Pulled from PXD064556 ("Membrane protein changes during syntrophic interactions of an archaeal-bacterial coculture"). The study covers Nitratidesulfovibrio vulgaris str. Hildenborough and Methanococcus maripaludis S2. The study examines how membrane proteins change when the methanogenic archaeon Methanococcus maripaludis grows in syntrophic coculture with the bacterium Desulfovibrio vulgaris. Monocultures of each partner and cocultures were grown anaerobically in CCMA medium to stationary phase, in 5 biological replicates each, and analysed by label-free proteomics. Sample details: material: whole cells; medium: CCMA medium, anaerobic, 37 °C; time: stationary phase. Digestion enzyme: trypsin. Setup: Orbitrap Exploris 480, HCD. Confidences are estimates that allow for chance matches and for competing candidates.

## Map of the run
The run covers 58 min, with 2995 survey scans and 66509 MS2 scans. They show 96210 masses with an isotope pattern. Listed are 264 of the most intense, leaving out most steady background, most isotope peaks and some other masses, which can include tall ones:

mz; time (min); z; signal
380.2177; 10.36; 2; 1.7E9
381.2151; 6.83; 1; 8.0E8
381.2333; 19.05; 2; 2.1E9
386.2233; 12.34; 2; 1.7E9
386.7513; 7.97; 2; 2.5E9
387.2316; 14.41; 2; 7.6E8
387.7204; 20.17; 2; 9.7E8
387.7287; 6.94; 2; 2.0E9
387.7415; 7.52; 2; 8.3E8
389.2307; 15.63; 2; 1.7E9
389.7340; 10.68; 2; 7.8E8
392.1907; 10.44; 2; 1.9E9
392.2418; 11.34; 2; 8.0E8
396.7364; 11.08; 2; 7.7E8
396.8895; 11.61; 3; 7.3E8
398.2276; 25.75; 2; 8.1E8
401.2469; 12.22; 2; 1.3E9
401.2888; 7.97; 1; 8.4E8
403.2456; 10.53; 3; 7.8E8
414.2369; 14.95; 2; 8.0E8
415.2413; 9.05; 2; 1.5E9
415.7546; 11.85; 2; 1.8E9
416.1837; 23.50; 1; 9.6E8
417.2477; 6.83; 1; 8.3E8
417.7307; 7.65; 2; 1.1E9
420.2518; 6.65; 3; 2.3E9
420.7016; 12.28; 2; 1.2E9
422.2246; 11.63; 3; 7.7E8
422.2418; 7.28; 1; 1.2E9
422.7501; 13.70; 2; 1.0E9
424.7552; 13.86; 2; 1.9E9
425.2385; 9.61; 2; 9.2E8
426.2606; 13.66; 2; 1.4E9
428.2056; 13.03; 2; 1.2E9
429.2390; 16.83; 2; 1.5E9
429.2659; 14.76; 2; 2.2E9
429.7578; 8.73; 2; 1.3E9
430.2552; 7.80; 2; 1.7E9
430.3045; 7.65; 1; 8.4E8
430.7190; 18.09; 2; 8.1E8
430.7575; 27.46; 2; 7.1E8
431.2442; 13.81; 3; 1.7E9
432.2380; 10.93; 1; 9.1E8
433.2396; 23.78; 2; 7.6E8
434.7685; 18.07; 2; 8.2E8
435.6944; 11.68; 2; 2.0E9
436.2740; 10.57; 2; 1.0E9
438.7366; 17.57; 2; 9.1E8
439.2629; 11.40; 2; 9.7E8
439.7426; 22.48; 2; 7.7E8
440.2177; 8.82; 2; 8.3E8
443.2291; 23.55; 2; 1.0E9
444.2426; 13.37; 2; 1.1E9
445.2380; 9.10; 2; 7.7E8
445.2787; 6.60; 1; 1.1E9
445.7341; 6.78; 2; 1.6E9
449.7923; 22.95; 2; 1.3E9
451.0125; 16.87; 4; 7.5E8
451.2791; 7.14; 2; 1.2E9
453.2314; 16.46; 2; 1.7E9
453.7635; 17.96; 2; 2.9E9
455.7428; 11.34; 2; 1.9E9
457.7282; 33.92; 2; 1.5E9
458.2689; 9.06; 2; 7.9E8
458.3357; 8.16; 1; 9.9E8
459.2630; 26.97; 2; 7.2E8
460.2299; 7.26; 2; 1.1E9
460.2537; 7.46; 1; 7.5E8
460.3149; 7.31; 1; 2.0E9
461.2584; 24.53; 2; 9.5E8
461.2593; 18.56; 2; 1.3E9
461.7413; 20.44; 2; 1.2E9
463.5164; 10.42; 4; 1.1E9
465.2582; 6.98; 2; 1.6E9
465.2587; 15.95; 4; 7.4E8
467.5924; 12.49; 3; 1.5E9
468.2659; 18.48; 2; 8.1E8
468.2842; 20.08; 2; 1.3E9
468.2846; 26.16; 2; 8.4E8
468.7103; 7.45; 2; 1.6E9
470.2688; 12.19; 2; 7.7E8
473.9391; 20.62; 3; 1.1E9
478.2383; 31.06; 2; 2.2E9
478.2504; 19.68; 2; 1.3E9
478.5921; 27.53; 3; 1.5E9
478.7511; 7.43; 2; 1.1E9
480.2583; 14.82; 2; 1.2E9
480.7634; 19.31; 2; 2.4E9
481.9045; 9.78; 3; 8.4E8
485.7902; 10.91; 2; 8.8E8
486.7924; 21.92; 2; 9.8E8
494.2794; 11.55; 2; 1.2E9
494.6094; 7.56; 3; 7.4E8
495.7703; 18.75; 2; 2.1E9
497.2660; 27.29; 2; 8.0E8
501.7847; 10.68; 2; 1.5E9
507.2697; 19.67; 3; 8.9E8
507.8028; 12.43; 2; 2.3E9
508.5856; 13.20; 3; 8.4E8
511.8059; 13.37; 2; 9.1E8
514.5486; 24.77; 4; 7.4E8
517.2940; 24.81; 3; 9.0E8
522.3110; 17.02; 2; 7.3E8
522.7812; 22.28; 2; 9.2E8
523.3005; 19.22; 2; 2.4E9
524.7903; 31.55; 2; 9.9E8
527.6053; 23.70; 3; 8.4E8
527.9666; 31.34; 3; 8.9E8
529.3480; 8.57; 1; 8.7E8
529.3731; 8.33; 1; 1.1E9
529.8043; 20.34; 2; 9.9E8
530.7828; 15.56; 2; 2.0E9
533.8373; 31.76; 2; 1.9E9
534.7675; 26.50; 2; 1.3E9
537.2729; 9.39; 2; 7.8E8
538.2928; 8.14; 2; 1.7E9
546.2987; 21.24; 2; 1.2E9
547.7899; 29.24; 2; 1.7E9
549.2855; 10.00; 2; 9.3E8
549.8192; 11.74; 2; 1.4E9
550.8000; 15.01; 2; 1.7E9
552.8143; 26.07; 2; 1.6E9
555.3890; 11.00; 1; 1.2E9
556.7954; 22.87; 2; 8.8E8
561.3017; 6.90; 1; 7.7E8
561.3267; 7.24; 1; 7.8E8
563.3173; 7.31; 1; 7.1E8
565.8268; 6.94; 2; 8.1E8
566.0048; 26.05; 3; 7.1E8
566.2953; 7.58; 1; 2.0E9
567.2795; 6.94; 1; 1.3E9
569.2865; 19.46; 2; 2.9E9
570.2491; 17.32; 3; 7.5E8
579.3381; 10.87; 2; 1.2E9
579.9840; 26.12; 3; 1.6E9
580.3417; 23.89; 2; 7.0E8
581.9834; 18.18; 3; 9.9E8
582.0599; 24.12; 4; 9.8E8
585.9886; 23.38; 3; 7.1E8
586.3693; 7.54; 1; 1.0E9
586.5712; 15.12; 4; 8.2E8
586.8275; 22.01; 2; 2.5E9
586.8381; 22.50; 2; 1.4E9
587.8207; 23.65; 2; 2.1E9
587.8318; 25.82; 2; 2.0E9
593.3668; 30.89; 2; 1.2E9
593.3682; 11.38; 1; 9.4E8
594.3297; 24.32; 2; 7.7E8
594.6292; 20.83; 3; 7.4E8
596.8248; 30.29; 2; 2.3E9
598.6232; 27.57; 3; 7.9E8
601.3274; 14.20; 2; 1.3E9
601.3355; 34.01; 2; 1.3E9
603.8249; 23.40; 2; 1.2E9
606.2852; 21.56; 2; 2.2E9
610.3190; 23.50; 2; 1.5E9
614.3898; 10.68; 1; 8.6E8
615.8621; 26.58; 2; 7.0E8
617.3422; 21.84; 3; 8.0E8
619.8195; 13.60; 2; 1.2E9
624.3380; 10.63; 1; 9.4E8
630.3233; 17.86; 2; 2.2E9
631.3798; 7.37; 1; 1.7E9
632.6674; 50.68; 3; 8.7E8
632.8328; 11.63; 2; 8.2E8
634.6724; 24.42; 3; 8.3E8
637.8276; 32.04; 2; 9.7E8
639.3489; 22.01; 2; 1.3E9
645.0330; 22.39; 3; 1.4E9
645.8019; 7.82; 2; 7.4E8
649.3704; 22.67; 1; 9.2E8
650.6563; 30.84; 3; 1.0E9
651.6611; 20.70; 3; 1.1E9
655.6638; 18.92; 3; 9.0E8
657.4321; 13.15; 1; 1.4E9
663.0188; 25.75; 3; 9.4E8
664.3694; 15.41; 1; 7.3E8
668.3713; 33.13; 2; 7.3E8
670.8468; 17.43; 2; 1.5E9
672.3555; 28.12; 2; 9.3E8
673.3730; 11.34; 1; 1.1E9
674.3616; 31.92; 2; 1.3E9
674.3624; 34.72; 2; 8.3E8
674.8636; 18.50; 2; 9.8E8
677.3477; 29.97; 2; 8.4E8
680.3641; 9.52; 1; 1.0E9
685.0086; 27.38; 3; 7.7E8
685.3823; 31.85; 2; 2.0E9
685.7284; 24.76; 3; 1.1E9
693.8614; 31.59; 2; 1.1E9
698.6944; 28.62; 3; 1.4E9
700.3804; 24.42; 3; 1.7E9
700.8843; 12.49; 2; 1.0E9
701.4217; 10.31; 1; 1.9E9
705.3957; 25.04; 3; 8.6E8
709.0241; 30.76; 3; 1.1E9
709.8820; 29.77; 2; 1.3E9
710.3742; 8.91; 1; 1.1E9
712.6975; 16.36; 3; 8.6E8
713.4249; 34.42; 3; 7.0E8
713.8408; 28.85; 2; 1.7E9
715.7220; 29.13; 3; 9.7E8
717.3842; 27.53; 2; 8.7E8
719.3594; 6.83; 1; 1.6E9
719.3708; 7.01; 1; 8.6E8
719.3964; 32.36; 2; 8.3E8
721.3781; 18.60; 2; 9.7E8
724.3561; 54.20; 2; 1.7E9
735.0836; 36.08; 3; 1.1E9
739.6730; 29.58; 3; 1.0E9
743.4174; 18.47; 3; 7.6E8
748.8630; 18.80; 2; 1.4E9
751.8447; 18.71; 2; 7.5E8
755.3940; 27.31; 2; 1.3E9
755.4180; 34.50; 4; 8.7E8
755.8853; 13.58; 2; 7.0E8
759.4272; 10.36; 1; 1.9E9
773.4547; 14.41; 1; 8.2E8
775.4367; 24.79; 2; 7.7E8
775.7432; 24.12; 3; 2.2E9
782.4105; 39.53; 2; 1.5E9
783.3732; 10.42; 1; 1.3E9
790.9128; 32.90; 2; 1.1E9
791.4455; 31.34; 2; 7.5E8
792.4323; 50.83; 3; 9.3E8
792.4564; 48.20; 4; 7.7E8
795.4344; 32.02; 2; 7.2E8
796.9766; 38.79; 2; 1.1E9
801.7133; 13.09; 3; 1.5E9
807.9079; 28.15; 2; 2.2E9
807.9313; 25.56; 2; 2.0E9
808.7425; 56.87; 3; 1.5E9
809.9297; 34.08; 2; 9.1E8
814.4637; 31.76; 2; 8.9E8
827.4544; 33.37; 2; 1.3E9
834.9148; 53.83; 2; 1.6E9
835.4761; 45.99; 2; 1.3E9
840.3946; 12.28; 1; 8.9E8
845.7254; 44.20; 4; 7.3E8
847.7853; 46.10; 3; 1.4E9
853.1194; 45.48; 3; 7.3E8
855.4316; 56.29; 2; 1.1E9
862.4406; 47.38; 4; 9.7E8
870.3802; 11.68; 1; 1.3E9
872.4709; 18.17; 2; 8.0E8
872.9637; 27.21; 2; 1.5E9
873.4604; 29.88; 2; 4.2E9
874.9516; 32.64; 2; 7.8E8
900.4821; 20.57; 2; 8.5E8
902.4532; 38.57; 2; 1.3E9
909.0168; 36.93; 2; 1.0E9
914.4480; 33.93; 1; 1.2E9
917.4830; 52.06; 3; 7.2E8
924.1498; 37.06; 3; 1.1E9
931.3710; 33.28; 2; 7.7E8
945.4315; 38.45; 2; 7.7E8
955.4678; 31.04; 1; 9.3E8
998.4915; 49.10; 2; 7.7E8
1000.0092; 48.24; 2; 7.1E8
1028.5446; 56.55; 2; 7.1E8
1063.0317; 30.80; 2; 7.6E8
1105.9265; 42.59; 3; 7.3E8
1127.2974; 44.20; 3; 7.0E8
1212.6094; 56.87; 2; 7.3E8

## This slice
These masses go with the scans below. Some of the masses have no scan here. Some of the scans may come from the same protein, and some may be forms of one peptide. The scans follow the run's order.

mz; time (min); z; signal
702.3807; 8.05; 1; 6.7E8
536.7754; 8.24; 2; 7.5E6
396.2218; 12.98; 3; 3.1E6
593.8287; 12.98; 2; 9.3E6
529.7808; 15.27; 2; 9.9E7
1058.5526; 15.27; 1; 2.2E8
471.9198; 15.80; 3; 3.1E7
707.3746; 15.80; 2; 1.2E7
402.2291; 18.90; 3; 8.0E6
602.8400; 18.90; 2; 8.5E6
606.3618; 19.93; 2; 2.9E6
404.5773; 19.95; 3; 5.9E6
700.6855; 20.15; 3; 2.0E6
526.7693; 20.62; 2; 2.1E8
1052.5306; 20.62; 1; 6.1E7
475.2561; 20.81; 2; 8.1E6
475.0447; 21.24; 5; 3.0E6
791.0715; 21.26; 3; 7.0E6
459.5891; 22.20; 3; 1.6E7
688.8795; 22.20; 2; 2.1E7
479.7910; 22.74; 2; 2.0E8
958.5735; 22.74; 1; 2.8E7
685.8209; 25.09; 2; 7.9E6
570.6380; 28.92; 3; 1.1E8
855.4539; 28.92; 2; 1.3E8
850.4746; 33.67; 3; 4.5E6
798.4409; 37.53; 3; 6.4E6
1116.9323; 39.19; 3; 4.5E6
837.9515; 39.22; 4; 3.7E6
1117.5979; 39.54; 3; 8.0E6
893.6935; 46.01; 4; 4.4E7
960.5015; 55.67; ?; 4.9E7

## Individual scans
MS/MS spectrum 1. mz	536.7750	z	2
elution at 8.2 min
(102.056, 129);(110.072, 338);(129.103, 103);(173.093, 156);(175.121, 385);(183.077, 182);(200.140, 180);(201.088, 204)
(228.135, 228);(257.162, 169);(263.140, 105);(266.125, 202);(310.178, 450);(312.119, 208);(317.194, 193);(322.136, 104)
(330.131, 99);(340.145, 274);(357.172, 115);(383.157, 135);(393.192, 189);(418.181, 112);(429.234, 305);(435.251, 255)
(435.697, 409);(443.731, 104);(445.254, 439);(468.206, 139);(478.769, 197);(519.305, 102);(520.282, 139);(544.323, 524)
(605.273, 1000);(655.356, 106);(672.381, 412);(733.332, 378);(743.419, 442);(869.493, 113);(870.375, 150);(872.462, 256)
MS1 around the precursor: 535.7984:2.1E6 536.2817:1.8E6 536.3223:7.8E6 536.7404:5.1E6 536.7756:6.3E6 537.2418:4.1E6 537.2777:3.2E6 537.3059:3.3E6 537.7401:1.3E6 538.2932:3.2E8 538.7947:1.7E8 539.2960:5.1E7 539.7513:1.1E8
Fragment annotation: 102.06 (a1), 173.09 (a2), 175.12 (y1), 183.08 (b2-H2O), 201.09 (b2), 312.12 (b3-H2O), 317.19 (y3), 330.13 (b3), 383.16 (b4-H2O), 445.25 (y4), 544.32 (y5), 655.36 (y6-NH3), 672.38 (y6), 743.42 (y7), 872.46 (y8)
Best hit: EAEAQVQAAR
Estimated confidence: confident, 99%
Other contenders: none found
Protein: Efflux transporter, RND family, MFP subunit (DVU_2439, Q729B3, Nitratidesulfovibrio vulgaris)

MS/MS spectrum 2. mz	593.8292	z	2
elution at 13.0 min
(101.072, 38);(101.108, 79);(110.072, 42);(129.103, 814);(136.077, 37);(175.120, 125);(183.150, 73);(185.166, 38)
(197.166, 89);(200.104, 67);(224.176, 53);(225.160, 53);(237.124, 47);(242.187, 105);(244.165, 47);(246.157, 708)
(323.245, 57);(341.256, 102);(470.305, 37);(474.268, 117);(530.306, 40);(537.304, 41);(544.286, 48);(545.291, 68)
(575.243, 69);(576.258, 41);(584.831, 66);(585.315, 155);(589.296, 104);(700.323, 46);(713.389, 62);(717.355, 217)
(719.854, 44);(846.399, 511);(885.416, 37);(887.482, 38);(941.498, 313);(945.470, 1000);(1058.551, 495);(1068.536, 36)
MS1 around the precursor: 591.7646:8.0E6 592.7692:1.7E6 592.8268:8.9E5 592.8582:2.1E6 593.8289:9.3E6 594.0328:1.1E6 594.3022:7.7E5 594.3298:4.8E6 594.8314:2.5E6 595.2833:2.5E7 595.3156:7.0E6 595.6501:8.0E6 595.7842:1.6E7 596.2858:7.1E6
Fragment annotation: 101.07 (Q immonium), 101.11 (a1), 175.12 (y1), 224.18 (b2-H2O), 225.16 (b2-NH3), 242.19 (b2), 246.16 (y2), 323.25 (b3-H2O), 341.26 (b3), 474.27 (y4), 585.32 (precursor-NH3^2), 589.30 (y5), 700.32 (y6-NH3), 713.39 (b6), 717.36 (y6), 846.40 (y7), 941.50 (b8), 945.47 (y8), 1058.55 (y9)
Best hit: KLVEQDLDAR
Estimated confidence: confident, 99%
Other contenders: none found
Protein: Efflux transporter, RND family, MFP subunit (DVU_2439, Q729B3, Nitratidesulfovibrio vulgaris)

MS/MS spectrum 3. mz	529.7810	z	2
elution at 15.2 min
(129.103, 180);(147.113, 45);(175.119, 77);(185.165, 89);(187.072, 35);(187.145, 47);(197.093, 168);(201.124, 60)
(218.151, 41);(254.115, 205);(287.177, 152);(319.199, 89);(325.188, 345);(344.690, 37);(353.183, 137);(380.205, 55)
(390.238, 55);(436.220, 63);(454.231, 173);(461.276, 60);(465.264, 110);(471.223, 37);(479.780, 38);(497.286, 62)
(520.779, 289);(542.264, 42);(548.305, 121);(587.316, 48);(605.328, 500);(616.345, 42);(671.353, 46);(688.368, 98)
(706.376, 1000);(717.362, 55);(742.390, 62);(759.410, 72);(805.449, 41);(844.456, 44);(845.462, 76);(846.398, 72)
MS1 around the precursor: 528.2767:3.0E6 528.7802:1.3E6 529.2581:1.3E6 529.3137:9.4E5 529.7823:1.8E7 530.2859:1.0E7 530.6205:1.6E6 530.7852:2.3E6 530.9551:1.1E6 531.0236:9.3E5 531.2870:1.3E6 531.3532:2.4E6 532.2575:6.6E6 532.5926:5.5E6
Relative to scan 2, the neutral mass is about 128.10 Da lighter. The peaks in common include scan 2's y1, y6 and y7.
Fragment annotation: 175.12 (y1), 185.17 (a2), 520.78 (precursor-H2O^2), 717.36 (y6), 846.40 (y7)
Best hit: LVEQDLDAR
Estimated confidence: probable, 90%
Other contenders: none found
Protein: Efflux transporter, RND family, MFP subunit (DVU_2439, Q729B3, Nitratidesulfovibrio vulgaris)

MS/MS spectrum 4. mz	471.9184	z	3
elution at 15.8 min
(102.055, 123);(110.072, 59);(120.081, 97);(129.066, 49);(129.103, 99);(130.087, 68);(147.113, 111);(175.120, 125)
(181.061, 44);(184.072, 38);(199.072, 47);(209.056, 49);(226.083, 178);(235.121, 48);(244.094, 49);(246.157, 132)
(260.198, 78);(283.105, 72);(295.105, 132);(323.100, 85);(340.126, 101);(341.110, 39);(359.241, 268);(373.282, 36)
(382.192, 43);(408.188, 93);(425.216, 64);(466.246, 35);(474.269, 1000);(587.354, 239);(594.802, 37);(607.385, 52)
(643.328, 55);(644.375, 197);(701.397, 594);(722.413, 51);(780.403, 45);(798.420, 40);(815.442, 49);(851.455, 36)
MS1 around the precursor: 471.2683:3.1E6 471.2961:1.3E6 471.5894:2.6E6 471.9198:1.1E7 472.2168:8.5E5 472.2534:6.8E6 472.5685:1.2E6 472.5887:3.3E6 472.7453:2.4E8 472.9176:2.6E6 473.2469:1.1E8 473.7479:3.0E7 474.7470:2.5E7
Fragment annotation: 102.06 (E immonium), 110.07 (H immonium), 120.08 (F immonium), 129.10 (y1-H2O), 130.09 (y1-NH3), 147.11 (y1), 260.20 (y2), 373.28 (y3), 466.25 (precursor-NH3^3), 594.80 (y10^2), 607.39 (y5), 643.33 (y11^2), 722.41 (y6), 851.46 (y7)
Best hit: KPHAEEDSFIIK
Estimated confidence: confident, 99%
Other contenders: none found
Protein: aminomethyltransferase (gcvT, Q72BF2, Nitratidesulfovibrio vulgaris)

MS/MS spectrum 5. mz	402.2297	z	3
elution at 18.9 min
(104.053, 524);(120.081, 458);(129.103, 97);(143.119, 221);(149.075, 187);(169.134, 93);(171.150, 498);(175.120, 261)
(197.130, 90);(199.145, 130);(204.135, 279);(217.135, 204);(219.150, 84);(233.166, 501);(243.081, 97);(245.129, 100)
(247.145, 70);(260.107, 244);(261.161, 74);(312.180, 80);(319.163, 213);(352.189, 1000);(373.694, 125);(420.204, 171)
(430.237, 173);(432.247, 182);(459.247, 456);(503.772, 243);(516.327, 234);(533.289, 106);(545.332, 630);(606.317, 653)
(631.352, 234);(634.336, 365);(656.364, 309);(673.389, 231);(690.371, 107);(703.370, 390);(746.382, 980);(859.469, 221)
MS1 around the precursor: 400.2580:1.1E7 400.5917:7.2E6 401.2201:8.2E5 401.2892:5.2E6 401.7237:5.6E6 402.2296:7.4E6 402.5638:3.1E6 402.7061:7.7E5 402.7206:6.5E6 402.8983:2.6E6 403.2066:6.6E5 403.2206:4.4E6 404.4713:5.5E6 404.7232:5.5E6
Fragment annotation: 120.08 (F immonium), 171.15 (a2), 175.12 (y1), 199.15 (b2), 373.69 (y7^2), 430.24 (y8^2), 503.77 (y9^2), 516.33 (y5), 631.35 (y6), 746.38 (b7), 859.47 (y8)
Best hit: VVFIDDGGKVR
Estimated confidence: confident, 99%
Other contenders: none found
Protein: Efflux transporter, RND family, MFP subunit (DVU_2439, Q729B3, Nitratidesulfovibrio vulgaris)

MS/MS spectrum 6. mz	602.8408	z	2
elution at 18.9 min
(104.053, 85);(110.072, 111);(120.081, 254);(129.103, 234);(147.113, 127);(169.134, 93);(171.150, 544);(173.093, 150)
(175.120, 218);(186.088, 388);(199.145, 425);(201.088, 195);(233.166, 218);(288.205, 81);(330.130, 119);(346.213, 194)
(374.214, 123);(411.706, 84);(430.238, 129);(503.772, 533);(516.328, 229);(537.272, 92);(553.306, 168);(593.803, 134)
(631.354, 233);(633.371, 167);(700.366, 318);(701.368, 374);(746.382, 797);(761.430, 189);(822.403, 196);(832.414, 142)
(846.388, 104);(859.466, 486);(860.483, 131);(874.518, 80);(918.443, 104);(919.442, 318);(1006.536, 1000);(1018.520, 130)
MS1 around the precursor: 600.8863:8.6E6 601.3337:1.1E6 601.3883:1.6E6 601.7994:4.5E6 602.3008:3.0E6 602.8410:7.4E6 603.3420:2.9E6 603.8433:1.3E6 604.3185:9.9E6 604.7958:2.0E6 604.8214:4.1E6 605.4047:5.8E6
Same neutral mass as scan 5, at another charge and at about the same time. Shared peaks include scan 5's b2, b7, y1, y5, y6, y8, y8^2 and y9^2.
Fragment annotation: 120.08 (F immonium), 171.15 (a2), 175.12 (y1), 199.15 (b2), 346.21 (b3), 430.24 (y8^2), 503.77 (y9^2), 516.33 (y5), 553.31 (y10^2), 631.35 (y6), 746.38 (b7), 859.47 (y8), 1006.54 (y9)
Best hit: VVFIDDGGKVR
Estimated confidence: confident, 99%
Other contenders: none found
Protein: Efflux transporter, RND family, MFP subunit (DVU_2439, Q729B3, Nitratidesulfovibrio vulgaris)

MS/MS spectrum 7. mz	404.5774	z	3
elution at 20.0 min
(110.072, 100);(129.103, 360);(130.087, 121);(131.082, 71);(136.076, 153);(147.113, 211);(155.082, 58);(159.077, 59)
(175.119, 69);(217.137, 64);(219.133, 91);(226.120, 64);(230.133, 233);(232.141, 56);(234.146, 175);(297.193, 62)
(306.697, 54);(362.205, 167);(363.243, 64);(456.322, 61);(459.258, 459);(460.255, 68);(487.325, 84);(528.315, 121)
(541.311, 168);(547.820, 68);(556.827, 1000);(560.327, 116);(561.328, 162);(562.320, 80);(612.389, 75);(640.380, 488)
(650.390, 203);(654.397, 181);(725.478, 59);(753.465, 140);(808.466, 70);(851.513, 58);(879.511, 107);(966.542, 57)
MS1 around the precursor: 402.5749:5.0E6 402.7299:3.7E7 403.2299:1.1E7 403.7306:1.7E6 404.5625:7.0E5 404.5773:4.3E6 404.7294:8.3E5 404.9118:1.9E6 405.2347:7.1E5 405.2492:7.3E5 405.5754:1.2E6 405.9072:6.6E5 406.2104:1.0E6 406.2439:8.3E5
Fragment annotation: 129.10 (a2), 130.09 (y1-NH3), 131.08 (int(AS-CO)), 147.11 (y1), 155.08 (int(PG)), 159.08 (int(AS)), 226.12 (int(PGA)), 230.13 (y5^2), 234.15 (y2), 362.21 (y4), 459.26 (y5), 528.32 (y10^2), 547.82 (y11-H2O^2), 556.83 (y11^2), 612.39 (a6), 640.38 (b6), 753.47 (b7)
Best hit: VGVRVELPGASK
Estimated confidence: confident, 99%
Other contenders: none found
Protein: Efflux transporter, RND family, MFP subunit (DVU_2439, Q729B3, Nitratidesulfovibrio vulgaris)

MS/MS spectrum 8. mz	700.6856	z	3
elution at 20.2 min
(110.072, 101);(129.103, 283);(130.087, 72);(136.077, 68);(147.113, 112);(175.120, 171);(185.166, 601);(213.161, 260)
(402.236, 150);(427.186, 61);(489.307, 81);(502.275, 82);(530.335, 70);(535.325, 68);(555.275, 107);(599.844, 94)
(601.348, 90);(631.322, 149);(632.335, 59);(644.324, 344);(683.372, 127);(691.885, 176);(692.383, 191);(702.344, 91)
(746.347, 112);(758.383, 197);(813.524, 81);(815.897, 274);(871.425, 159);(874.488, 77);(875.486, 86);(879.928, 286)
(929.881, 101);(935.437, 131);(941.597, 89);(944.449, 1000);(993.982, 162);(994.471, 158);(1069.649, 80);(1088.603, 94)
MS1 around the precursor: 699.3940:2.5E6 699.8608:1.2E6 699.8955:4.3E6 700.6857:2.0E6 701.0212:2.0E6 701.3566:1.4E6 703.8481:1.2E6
Fragment annotation: 175.12 (y1), 185.17 (a2), 213.16 (b2), 502.28 (y4), 631.32 (y5), 644.32 (y11^2), 746.35 (y6), 758.38 (y13^2), 815.90 (y14^2), 879.93 (y15^2), 935.44 (y16-H2O^2), 944.45 (y16^2), 993.98 (y17^2)
Best hit: LVEQDLDARNSLDEAQQR
Estimated confidence: confident, 99%
Other contenders: none found
Protein: Efflux transporter, RND family, MFP subunit (DVU_2439, Q729B3, Nitratidesulfovibrio vulgaris)

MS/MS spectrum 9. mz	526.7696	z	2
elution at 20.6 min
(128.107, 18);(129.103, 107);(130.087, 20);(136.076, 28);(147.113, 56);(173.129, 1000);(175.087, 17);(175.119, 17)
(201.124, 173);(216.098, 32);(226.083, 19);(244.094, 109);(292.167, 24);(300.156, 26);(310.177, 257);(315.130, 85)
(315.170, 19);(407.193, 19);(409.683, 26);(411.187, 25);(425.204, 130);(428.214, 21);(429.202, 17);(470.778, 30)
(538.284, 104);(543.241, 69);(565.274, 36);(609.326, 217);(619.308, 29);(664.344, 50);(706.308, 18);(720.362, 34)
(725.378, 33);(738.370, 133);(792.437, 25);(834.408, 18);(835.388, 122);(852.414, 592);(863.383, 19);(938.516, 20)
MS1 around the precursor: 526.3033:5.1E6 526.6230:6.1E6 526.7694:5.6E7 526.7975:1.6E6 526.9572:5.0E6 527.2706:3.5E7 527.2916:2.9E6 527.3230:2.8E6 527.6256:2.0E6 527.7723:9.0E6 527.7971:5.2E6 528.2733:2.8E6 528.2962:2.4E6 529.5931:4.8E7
Fragment annotation: 129.10 (y1-H2O), 130.09 (y1-NH3), 136.08 (Y immonium), 147.11 (y1), 173.13 (a2), 201.12 (b2), 216.10 (int(NE-CO)), 226.08 (int(NE-H2O)), 244.09 (int(NE)), 292.17 (y2-H2O), 300.16 (int(ALD)), 310.18 (y2), 315.13 (int(NEA)), 315.17 (b3), 407.19 (y3-H2O), 425.20 (y3), 428.21 (int(LNEA)), 429.20 (int(EALD)), 538.28 (y4), 609.33 (y5), 720.36 (y6-H2O), 738.37 (y6), 834.41 (y7-H2O), 835.39 (y7-NH3), 852.41 (y7)
Best hit: SLNEALDYK
Estimated confidence: confident, 99%
Other contenders: none found
Protein: Tetrahydromethanopterin S-methyltransferase subunit A (or900, Q6LWY9, Methanococcus maripaludis)

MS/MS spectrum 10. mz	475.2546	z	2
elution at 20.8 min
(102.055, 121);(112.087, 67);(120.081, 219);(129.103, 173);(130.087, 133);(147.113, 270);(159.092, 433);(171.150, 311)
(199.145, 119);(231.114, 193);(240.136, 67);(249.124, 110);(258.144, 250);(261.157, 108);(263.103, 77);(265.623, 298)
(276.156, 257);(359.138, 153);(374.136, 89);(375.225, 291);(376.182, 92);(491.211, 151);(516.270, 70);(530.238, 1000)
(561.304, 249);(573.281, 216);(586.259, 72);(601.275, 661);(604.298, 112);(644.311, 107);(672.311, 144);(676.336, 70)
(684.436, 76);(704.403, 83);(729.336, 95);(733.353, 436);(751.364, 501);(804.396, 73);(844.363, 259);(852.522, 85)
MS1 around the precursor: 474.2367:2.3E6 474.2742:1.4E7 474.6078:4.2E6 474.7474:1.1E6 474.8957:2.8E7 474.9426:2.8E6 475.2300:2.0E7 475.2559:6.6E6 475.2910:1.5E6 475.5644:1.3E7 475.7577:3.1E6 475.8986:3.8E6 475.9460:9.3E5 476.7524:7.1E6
Compared with scan 6, the neutral mass is about 255.17 Da lighter. Recurring here: scan 6's b2. Moved by the same mass: scan 6's y5 to 261.16 (y3 here), y6 to 376.18 (y4 here), y8 to 604.30 (y6 here), y9 to 751.36 (y7 here).
Fragment annotation: 120.08 (F immonium), 129.10 (y1-H2O), 130.09 (y1-NH3), 147.11 (y1), 171.15 (a2), 199.15 (b2), 261.16 (y3), 376.18 (y4), 491.21 (y5), 604.30 (y6), 733.35 (y7-H2O), 751.36 (y7)
Best hit: VVFIDDGGK
Estimated confidence: confident, 99%
Other contenders: none found
Protein: Efflux transporter, RND family, MFP subunit (DVU_2439, Q729B3, Nitratidesulfovibrio vulgaris)
Further peaks fit a co-eluting peptide: EFDRAAGDWVEK, 3+, precursor 474.89. Ions: 276.16 (y2), 375.23 (y3), 561.30 (y4), 676.34 (y5), 804.40 (y7)

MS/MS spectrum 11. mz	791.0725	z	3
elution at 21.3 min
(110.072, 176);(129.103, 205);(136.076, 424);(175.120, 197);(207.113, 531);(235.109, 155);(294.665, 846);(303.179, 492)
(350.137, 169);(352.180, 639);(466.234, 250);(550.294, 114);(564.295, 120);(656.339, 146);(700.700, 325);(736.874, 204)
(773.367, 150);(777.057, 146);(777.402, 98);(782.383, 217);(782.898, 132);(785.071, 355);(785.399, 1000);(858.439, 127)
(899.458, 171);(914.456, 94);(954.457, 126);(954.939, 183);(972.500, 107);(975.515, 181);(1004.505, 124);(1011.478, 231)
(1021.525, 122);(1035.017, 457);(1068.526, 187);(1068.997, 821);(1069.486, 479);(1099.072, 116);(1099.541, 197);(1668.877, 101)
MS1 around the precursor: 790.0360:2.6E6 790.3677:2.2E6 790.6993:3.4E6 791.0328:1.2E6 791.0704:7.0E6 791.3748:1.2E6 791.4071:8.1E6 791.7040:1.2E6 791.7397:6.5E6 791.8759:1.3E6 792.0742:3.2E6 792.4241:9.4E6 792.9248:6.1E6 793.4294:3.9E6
Fragment annotation: 129.10 (a2), 175.12 (y1), 294.67 (y4^2), 303.18 (y2), 352.18 (y5^2), 466.23 (y7^2), 564.30 (b10^2), 656.34 (b6), 700.70 (y17^3), 736.87 (y12^2), 785.07 (precursor-H2O^3), 785.40 (precursor-NH3^3), 858.44 (y14^2), 899.46 (b8), 972.50 (y16^2), 1011.48 (b9-NH3), 1035.02 (b18^2), 1099.54 (y18-NH3^2)
Best hit: VGDRVEKDEVIAEIDDREQR
Estimated confidence: confident, 99%
Other contenders: none found
Protein: Efflux transporter, RND family, MFP subunit (DVU_2439, Q729B3, Nitratidesulfovibrio vulgaris)

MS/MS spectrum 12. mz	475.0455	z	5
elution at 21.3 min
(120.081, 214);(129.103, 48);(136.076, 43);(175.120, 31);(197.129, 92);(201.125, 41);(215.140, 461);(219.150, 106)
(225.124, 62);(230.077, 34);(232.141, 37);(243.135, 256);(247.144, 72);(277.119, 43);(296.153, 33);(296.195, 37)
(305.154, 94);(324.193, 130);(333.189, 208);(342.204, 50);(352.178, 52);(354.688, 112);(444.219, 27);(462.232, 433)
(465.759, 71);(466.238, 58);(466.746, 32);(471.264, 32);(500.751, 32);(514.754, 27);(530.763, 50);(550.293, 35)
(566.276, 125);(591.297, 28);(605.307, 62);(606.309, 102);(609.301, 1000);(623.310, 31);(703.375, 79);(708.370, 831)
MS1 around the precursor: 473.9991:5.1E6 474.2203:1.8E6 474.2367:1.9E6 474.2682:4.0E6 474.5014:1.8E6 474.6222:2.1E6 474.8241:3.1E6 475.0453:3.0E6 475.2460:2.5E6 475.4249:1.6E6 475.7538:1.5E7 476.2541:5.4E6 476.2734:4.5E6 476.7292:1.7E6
The same neutral mass as scan 11, at another charge and at about the same time. The peaks in common include that scan's y1, y5^2 and y7^2.
Fragment annotation: 129.10 (a2), 175.12 (y1), 352.18 (y5^2), 466.24 (y7^2), 514.75 (b9^2), 530.76 (y8^2), 566.28 (y9^2)
Best hit: VGDRVEKDEVIAEIDDREQR
Estimated confidence: probable, 90%
Other contenders: none found
Protein: Efflux transporter, RND family, MFP subunit (DVU_2439, Q729B3, Nitratidesulfovibrio vulgaris)
Further peaks fit a co-eluting peptide: EIVFETGR, 2+, precursor 475.75. Ions: 232.14 (y2), 243.14 (b2), 333.19 (y3), 342.20 (b3), 462.23 (y4), 609.30 (y5), 708.37 (y6)

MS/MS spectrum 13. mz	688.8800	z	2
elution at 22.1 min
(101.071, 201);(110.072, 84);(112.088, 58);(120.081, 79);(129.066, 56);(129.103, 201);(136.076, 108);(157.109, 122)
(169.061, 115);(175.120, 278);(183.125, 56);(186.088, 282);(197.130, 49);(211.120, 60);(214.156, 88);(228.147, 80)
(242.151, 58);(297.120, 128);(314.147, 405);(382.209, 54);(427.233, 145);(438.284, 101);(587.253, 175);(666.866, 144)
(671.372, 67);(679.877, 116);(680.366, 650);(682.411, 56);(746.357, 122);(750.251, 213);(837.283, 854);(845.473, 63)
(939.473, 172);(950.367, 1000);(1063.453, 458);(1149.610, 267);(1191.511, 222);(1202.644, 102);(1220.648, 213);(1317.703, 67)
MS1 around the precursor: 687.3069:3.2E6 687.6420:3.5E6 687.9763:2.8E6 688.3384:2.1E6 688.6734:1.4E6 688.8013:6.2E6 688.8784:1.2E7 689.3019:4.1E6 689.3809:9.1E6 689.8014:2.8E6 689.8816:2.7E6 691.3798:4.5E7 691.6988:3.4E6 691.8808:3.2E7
Fragment annotation: 112.09 (R-NH3 immonium), 120.08 (F immonium), 136.08 (Y immonium), 157.11 (y1-H2O), 175.12 (y1), 186.09 (int(AGG)), 211.12 (b2-NH3), 228.15 (b2), 438.28 (b4), 679.88 (precursor-H2O^2), 680.37 (precursor-NH3^2), 682.41 (b6), 845.47 (b7), 939.47 (y9), 1149.61 (y11), 1202.64 (b12), 1220.65 (y12)
Best hit: RAPLPFYAGGTAR
Estimated confidence: confident, 99%
Other contenders: none found
Protein: aminomethyltransferase (gcvT, Q72BF2, Nitratidesulfovibrio vulgaris)

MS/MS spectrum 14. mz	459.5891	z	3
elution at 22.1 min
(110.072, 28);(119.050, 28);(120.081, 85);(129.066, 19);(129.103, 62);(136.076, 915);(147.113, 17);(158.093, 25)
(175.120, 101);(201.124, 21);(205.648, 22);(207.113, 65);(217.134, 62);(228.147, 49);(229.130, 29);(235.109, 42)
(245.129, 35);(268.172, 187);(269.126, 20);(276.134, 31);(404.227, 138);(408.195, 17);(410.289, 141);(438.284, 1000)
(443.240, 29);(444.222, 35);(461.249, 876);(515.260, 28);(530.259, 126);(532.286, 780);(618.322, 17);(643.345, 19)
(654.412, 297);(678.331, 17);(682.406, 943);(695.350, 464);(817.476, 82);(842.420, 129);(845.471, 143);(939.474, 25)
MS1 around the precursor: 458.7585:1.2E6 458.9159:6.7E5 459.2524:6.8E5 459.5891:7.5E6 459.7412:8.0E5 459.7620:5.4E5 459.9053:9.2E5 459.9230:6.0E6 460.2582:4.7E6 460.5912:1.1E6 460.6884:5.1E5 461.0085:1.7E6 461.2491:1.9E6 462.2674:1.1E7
The same neutral mass as scan 13, at another charge and at about the same time. Recurring here: that scan's b2, b4, b6, b7, y1 and y9.
Fragment annotation: 120.08 (F immonium), 129.07 (int(AG)), 136.08 (Y immonium), 158.09 (y1-NH3), 175.12 (y1), 207.11 (int(YA-CO)), 217.13 (int(PF-CO)), 228.15 (b2), 229.13 (y2-NH3), 235.11 (int(YA)), 245.13 (int(PF)), 268.17 (b5^2), 404.23 (y4), 408.20 (int(PFY)), 410.29 (a4), 438.28 (b4), 443.24 (y5-H2O), 444.22 (y5-NH3), 461.25 (y5), 515.26 (y6-NH3), 532.29 (y6), 654.41 (a6), 682.41 (b6), 695.35 (y7), 817.48 (a7), 842.42 (y8), 845.47 (b7), 939.47 (y9)
Best hit: RAPLPFYAGGTAR
Estimated confidence: confident, 99%
Other contenders: none found
Protein: aminomethyltransferase (gcvT, Q72BF2, Nitratidesulfovibrio vulgaris)

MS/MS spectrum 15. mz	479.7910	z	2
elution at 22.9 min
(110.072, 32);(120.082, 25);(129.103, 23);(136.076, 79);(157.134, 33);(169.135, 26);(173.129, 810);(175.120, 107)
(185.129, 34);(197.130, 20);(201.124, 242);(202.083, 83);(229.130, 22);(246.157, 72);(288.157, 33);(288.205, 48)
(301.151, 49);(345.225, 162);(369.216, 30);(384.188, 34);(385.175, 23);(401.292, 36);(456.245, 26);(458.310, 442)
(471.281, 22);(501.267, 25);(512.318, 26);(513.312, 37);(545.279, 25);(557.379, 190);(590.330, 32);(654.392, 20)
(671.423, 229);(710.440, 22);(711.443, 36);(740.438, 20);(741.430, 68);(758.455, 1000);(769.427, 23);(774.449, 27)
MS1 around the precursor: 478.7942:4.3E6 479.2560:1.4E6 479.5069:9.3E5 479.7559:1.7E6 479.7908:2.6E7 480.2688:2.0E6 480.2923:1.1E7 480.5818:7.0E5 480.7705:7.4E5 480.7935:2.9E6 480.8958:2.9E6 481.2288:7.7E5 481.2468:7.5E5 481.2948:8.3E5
Fragment annotation: 173.13 (a2), 175.12 (y1), 201.12 (b2), 202.08 (int(SN)), 229.13 (y2-NH3), 246.16 (y2), 288.16 (b3), 301.15 (int(SNV)), 345.23 (y3), 384.19 (b4-H2O), 385.18 (b4-NH3), 458.31 (y4), 471.28 (precursor-NH3^2), 501.27 (b5), 557.38 (y5), 654.39 (y6-NH3), 671.42 (y6), 740.44 (y7-H2O), 741.43 (y7-NH3), 758.46 (y7)
Best hit: SLSNVLVAR
Estimated confidence: confident, 99%
Other contenders: none found
Protein: Efflux transporter, RND family, MFP subunit (DVU_2439, Q729B3, Nitratidesulfovibrio vulgaris)

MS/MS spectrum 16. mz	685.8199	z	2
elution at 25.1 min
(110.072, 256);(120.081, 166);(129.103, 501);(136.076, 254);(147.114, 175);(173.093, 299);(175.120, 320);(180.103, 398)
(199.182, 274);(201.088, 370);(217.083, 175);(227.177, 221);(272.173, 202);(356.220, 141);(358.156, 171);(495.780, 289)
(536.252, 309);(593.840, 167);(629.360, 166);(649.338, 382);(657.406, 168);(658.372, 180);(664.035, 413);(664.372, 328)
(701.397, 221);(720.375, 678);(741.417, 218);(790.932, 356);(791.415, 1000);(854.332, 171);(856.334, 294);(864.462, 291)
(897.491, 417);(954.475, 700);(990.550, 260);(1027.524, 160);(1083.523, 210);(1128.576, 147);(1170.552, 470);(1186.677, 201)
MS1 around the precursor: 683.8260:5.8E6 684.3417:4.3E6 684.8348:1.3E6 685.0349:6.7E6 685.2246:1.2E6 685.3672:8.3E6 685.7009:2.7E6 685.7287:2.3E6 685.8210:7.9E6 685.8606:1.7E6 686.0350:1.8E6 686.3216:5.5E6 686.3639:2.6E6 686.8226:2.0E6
Fragment annotation: 136.08 (Y immonium), 173.09 (a2), 175.12 (y1), 201.09 (b2), 217.08 (int(ES)), 536.25 (y4), 649.34 (y5), 720.38 (y6), 791.42 (y7), 954.48 (y8), 1083.52 (y9), 1170.55 (y10)
Best hit: AESEYAALTMER
Estimated confidence: confident, 99%
Other contenders: none found
Protein: Efflux transporter, RND family, MFP subunit (DVU_2439, Q729B3, Nitratidesulfovibrio vulgaris)
Further peaks fit a co-eluting peptide: GAITYYGSPTALR, 2+, precursor 685.37. Ions: 701.40 (y7), 864.46 (y8), 1027.52 (y9), 1128.58 (y10)

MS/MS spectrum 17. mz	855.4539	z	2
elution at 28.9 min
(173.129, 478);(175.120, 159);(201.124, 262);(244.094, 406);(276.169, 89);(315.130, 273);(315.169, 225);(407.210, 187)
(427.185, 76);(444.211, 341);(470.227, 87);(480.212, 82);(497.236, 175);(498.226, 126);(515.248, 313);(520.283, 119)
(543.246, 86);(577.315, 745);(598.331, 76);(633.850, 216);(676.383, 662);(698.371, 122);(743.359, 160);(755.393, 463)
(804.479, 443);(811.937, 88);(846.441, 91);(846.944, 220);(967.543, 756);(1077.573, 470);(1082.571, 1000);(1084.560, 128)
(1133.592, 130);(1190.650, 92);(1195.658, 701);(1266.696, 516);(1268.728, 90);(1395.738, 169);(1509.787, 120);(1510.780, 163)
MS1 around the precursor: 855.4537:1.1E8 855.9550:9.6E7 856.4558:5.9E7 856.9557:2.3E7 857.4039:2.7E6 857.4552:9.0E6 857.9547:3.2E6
Compared with scan 9, this peptide measures about 657.37 Da heavier. The peaks in common include scan 9's b2 and b3. Moved by the same mass: that scan's y1 to 804.48 (y7 here), y2 to 967.54 (y8 here), y3 to 1082.57 (y9 here), y4 to 1195.66 (y10 here), y5 to 1266.70 (y11 here).
Fragment annotation: 173.13 (a2), 175.12 (y1), 201.12 (b2), 244.09 (int(NE)), 276.17 (y2), 315.13 (int(NEA)), 315.17 (b3), 407.21 (y3), 427.19 (b4-NH3), 444.21 (b4), 497.24 (b5-H2O), 498.23 (b5-NH3), 515.25 (b5), 577.32 (y5), 598.33 (y10^2), 633.85 (y11^2), 676.38 (y6), 698.37 (y12^2), 743.36 (b7), 755.39 (y13^2), 804.48 (y7), 811.94 (y14^2), 846.44 (precursor-H2O^2), 846.94 (precursor-NH3^2), 967.54 (y8), 1082.57 (y9), 1133.59 (b10), 1195.66 (y10), 1266.70 (y11), 1395.74 (y12), 1509.79 (y13), 1510.78 (y13+i)
Best hit: SLNEALDYKVGLMTR
Estimated confidence: confident, 99%
Other contenders: none found
Protein: Tetrahydromethanopterin S-methyltransferase subunit A (or900, Q6LWY9, Methanococcus maripaludis)

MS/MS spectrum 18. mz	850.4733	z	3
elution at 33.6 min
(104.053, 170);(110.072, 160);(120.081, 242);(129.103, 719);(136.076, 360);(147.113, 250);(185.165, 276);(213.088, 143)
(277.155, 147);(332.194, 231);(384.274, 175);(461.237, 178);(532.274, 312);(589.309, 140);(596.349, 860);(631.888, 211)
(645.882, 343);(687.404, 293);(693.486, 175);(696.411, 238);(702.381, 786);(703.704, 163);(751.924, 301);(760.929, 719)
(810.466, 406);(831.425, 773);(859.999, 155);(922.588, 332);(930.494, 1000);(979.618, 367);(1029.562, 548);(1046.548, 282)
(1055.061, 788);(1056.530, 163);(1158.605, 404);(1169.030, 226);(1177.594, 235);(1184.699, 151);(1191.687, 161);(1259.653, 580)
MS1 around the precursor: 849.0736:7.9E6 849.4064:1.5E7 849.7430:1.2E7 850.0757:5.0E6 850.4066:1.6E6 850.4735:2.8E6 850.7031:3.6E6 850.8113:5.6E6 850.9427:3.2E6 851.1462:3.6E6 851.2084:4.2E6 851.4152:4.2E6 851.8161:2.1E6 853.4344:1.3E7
Fragment annotation: 120.08 (b2-NH3^2), 129.10 (y1-H2O), 147.11 (y1), 213.09 (int(PD)), 332.19 (y3), 384.27 (b3), 461.24 (y4), 532.27 (y5), 596.35 (b12^2), 645.88 (b13^2), 687.40 (b14-H2O^2), 693.49 (b6), 696.41 (b14^2), 702.38 (y7), 751.92 (b15-H2O^2), 760.93 (b15^2), 810.47 (b16^2), 831.43 (y8), 860.00 (b17^2), 922.59 (b9), 930.49 (y9), 979.62 (b10), 1029.56 (y10), 1158.61 (y11), 1191.69 (b12), 1259.65 (y12)
Best hit: RVKPVLGTAGPDVTEVVEGLAEGQK
Estimated confidence: confident, 99%
Other contenders: none found
Protein: Efflux transporter, RND family, MFP subunit (DVU_2439, Q729B3, Nitratidesulfovibrio vulgaris)

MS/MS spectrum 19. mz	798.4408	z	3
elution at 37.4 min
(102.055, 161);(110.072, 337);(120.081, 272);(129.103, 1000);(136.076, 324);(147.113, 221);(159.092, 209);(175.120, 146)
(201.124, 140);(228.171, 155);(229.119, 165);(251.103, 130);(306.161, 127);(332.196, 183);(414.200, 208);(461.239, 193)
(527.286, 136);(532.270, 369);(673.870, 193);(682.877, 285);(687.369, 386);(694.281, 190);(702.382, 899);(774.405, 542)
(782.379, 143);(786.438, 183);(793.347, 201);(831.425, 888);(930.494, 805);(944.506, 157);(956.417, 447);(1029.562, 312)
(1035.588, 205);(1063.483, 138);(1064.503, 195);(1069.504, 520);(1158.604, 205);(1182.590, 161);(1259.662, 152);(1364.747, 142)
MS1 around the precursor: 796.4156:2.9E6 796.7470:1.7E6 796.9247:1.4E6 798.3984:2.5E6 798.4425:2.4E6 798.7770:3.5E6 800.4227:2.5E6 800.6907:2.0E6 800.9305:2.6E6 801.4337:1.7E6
Relative to scan 18, the neutral mass is about 156.10 Da lighter. Recurring here: scan 18's y4, y5, y7, y8, y9, y10, y11 and y12. Moved by the same mass, divided by the ion's charge: that scan's b3 to 228.17 (b2 here), b12 to 1035.59 (b11 here), b15^2 to 682.88 (b14^2 here).
Fragment annotation: 102.06 (E immonium), 129.10 (y1-H2O), 147.11 (y1), 201.12 (int(VT)), 228.17 (b2), 229.12 (int(EV)), 332.20 (y3), 461.24 (y4), 532.27 (y5), 673.87 (b14-H2O^2), 682.88 (b14^2), 702.38 (y7), 831.43 (y8), 930.49 (y9), 1029.56 (y10), 1035.59 (b11), 1158.60 (y11), 1259.66 (y12), 1364.75 (b14)
Best hit: VKPVLGTAGPDVTEVVEGLAEGQK
Estimated confidence: confident, 99%
Other contenders: none found
Protein: Efflux transporter, RND family, MFP subunit (DVU_2439, Q729B3, Nitratidesulfovibrio vulgaris)
Further peaks fit a co-eluting peptide: GGIDAIIYVSEGDMR, 2+, precursor 798.40. Ions: 175.12 (y1), 306.16 (y2), 414.20 (b5), 527.29 (b6), 694.28 (y6), 956.42 (y8), 1069.50 (y9), 1182.59 (y10)

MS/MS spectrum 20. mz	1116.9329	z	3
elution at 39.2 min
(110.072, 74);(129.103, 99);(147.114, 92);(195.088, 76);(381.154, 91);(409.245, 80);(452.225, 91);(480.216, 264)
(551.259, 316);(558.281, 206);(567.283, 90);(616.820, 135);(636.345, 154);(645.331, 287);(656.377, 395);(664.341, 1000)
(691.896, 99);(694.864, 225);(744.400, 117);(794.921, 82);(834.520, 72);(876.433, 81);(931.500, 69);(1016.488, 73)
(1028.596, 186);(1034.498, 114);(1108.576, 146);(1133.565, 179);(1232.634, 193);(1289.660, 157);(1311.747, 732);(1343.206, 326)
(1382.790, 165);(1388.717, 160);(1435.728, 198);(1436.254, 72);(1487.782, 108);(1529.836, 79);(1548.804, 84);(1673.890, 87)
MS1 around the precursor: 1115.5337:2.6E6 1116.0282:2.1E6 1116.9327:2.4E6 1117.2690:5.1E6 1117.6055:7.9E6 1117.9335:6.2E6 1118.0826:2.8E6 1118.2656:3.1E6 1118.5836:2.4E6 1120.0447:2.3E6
Fragment annotation: 110.07 (H immonium), 129.10 (y1-H2O), 147.11 (y1), 195.09 (b2), 381.15 (b4), 409.25 (y3), 452.23 (a5), 480.22 (b5), 551.26 (b6), 558.28 (b12-H2O^2), 567.28 (b12^2), 616.82 (b13^2), 636.35 (a7), 645.33 (b14^2), 656.38 (y13^2), 664.34 (b7), 691.90 (y14^2), 694.86 (b15^2), 744.40 (b16^2), 794.92 (b17^2), 834.52 (y8), 876.43 (b9), 931.50 (y19^2), 1016.49 (b11-H2O), 1028.60 (y10), 1034.50 (b11), 1133.57 (b12), 1232.63 (b13), 1289.66 (b14), 1311.75 (y13), 1343.21 (b29^2), 1382.79 (y14), 1388.72 (b15), 1487.78 (b16), 1529.84 (y15), 1673.89 (y17)
Best hit: HGDAVALPDGTVVGVVTSGSFAPSVGHAVALAYVK
Estimated confidence: confident, 99%
Other contenders: none found
Protein: aminomethyltransferase (gcvT, Q72BF2, Nitratidesulfovibrio vulgaris)

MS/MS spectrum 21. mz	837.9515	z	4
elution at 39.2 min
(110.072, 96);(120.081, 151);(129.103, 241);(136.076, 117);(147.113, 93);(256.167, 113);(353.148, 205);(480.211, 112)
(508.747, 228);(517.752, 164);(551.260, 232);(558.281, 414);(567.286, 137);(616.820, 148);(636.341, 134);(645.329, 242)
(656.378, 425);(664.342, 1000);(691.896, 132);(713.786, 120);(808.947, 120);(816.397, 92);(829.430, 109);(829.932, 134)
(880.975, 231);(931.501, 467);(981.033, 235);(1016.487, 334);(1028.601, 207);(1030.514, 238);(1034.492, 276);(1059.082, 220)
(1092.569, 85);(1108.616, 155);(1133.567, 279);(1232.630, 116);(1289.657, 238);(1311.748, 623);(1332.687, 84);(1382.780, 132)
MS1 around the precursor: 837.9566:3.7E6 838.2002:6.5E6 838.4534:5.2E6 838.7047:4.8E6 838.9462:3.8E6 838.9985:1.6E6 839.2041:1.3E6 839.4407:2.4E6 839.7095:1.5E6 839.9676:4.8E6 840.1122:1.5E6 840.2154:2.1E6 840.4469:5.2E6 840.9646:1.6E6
Same neutral mass as scan 20, in a different charge state and at about the same time. Shared peaks include scan 20's b14^2, y1, y10, y13, y13^2, y14, y14^2 and y19^2.
Fragment annotation: 110.07 (H immonium), 120.08 (F immonium), 129.10 (y1-H2O), 136.08 (Y immonium), 147.11 (y1), 256.17 (int(VVG)), 508.75 (b11-H2O^2), 517.75 (b11^2), 551.26 (b6), 558.28 (b12-H2O^2), 567.29 (b12^2), 616.82 (b13^2), 645.33 (b14^2), 656.38 (y13^2), 664.34 (b7), 691.90 (y14^2), 808.95 (y16^2), 829.43 (b18-H2O^2), 829.93 (b18-H2O^2+i), 880.98 (y18^2), 931.50 (y19^2), 981.03 (y20^2), 1016.49 (b11-H2O), 1028.60 (y10), 1034.49 (b11), 1059.08 (y22^2), 1108.62 (y23^2), 1133.57 (b12), 1232.63 (b13), 1289.66 (b14), 1311.75 (y13), 1382.78 (y14)
Best hit: HGDAVALPDGTVVGVVTSGSFAPSVGHAVALAYVK
Estimated confidence: probable, 90%
Other contenders: none found
Protein: aminomethyltransferase (gcvT, Q72BF2, Nitratidesulfovibrio vulgaris)

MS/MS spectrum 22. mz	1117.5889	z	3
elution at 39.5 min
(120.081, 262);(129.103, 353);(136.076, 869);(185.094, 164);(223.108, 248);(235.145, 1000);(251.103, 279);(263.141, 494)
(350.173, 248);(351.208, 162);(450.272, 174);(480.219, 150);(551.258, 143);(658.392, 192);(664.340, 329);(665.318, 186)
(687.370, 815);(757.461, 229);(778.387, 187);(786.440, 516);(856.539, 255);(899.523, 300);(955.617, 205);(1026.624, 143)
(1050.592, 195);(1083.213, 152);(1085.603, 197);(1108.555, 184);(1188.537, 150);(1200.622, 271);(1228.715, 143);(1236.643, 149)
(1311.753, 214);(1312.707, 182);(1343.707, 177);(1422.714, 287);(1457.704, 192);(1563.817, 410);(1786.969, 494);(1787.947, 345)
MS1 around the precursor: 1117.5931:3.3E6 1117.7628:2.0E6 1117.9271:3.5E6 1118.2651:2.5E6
Fragment annotation: 120.08 (F immonium), 129.10 (y1-H2O), 136.08 (Y immonium), 480.22 (b5), 551.26 (b6), 664.34 (b7), 1311.75 (y13)
Best hit: HGDAVALPDGTVVGVVTSGSFAPSVGHAVALAYVK via the M+2 peak
Estimated confidence: possible, 60%
Other contenders: none found
Protein: aminomethyltransferase (gcvT, Q72BF2, Nitratidesulfovibrio vulgaris), if the peptide is right

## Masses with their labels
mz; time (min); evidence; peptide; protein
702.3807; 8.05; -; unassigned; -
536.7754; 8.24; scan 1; EAEAQVQAAR; Efflux transporter, RND family, MFP subunit (Q729B3)
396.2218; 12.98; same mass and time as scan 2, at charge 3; KLVEQDLDAR; Efflux transporter, RND family, MFP subunit (Q729B3)
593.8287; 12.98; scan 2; KLVEQDLDAR; Efflux transporter, RND family, MFP subunit (Q729B3)
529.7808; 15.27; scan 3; LVEQDLDAR; Efflux transporter, RND family, MFP subunit (Q729B3)
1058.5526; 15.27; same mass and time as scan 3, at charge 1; LVEQDLDAR; Efflux transporter, RND family, MFP subunit (Q729B3)
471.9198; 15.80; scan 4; KPHAEEDSFIIK; gcvT
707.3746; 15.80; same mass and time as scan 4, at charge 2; KPHAEEDSFIIK; gcvT
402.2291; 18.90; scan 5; VVFIDDGGKVR; Efflux transporter, RND family, MFP subunit (Q729B3)
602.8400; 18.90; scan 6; VVFIDDGGKVR; Efflux transporter, RND family, MFP subunit (Q729B3)
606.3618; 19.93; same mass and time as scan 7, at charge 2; VGVRVELPGASK; Efflux transporter, RND family, MFP subunit (Q729B3)
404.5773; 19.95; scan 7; VGVRVELPGASK; Efflux transporter, RND family, MFP subunit (Q729B3)
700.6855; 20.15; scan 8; LVEQDLDARNSLDEAQQR; Efflux transporter, RND family, MFP subunit (Q729B3)
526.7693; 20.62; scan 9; SLNEALDYK; or900
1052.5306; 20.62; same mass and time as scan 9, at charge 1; SLNEALDYK; or900
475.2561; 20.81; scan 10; VVFIDDGGK; Efflux transporter, RND family, MFP subunit (Q729B3)
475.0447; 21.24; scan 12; VGDRVEKDEVIAEIDDREQR; Efflux transporter, RND family, MFP subunit (Q729B3)
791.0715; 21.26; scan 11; VGDRVEKDEVIAEIDDREQR; Efflux transporter, RND family, MFP subunit (Q729B3)
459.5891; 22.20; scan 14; RAPLPFYAGGTAR; gcvT
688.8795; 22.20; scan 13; RAPLPFYAGGTAR; gcvT
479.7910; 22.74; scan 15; SLSNVLVAR; Efflux transporter, RND family, MFP subunit (Q729B3)
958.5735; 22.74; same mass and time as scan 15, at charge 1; SLSNVLVAR; Efflux transporter, RND family, MFP subunit (Q729B3)
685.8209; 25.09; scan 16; AESEYAALTMER; Efflux transporter, RND family, MFP subunit (Q729B3)
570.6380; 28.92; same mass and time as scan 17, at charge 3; SLNEALDYKVGLMTR; or900
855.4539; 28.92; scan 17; SLNEALDYKVGLMTR; or900
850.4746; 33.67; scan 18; RVKPVLGTAGPDVTEVVEGLAEGQK; Efflux transporter, RND family, MFP subunit (Q729B3)
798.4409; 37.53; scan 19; VKPVLGTAGPDVTEVVEGLAEGQK; Efflux transporter, RND family, MFP subunit (Q729B3)
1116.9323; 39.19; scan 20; HGDAVALPDGTVVGVVTSGSFAPSVGHAVALAYVK; gcvT
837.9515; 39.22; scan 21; HGDAVALPDGTVVGVVTSGSFAPSVGHAVALAYVK; gcvT
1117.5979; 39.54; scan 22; HGDAVALPDGTVVGVVTSGSFAPSVGHAVALAYVK via the M+2 peak (uncertain); gcvT, if the peptide is right
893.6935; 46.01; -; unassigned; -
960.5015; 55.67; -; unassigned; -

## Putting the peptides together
- Scans 1, 2, 3, 5, 6, 7, 8, 10, 11, 12, 15, 16, 18 and 19: 12 peptides of Efflux transporter, RND family, MFP subunit (DVU_2439, Q729B3, Nitratidesulfovibrio vulgaris). These scans cover residues 80-99, 129-150, 153-171, 174-182 and 360-407 of its 411 residues.
- Scans 4, 13, 14, 20 and 21: 3 peptides of aminomethyltransferase (gcvT, Q72BF2, Nitratidesulfovibrio vulgaris). These scans cover residues 289-335 and 345-357 of its 362 residues. Scan 22 may belong here too.
- Scans 9 and 17: 2 peptides of Tetrahydromethanopterin S-methyltransferase subunit A (or900, Q6LWY9, Methanococcus maripaludis). These scans cover residues 201-215 of its 253 residues.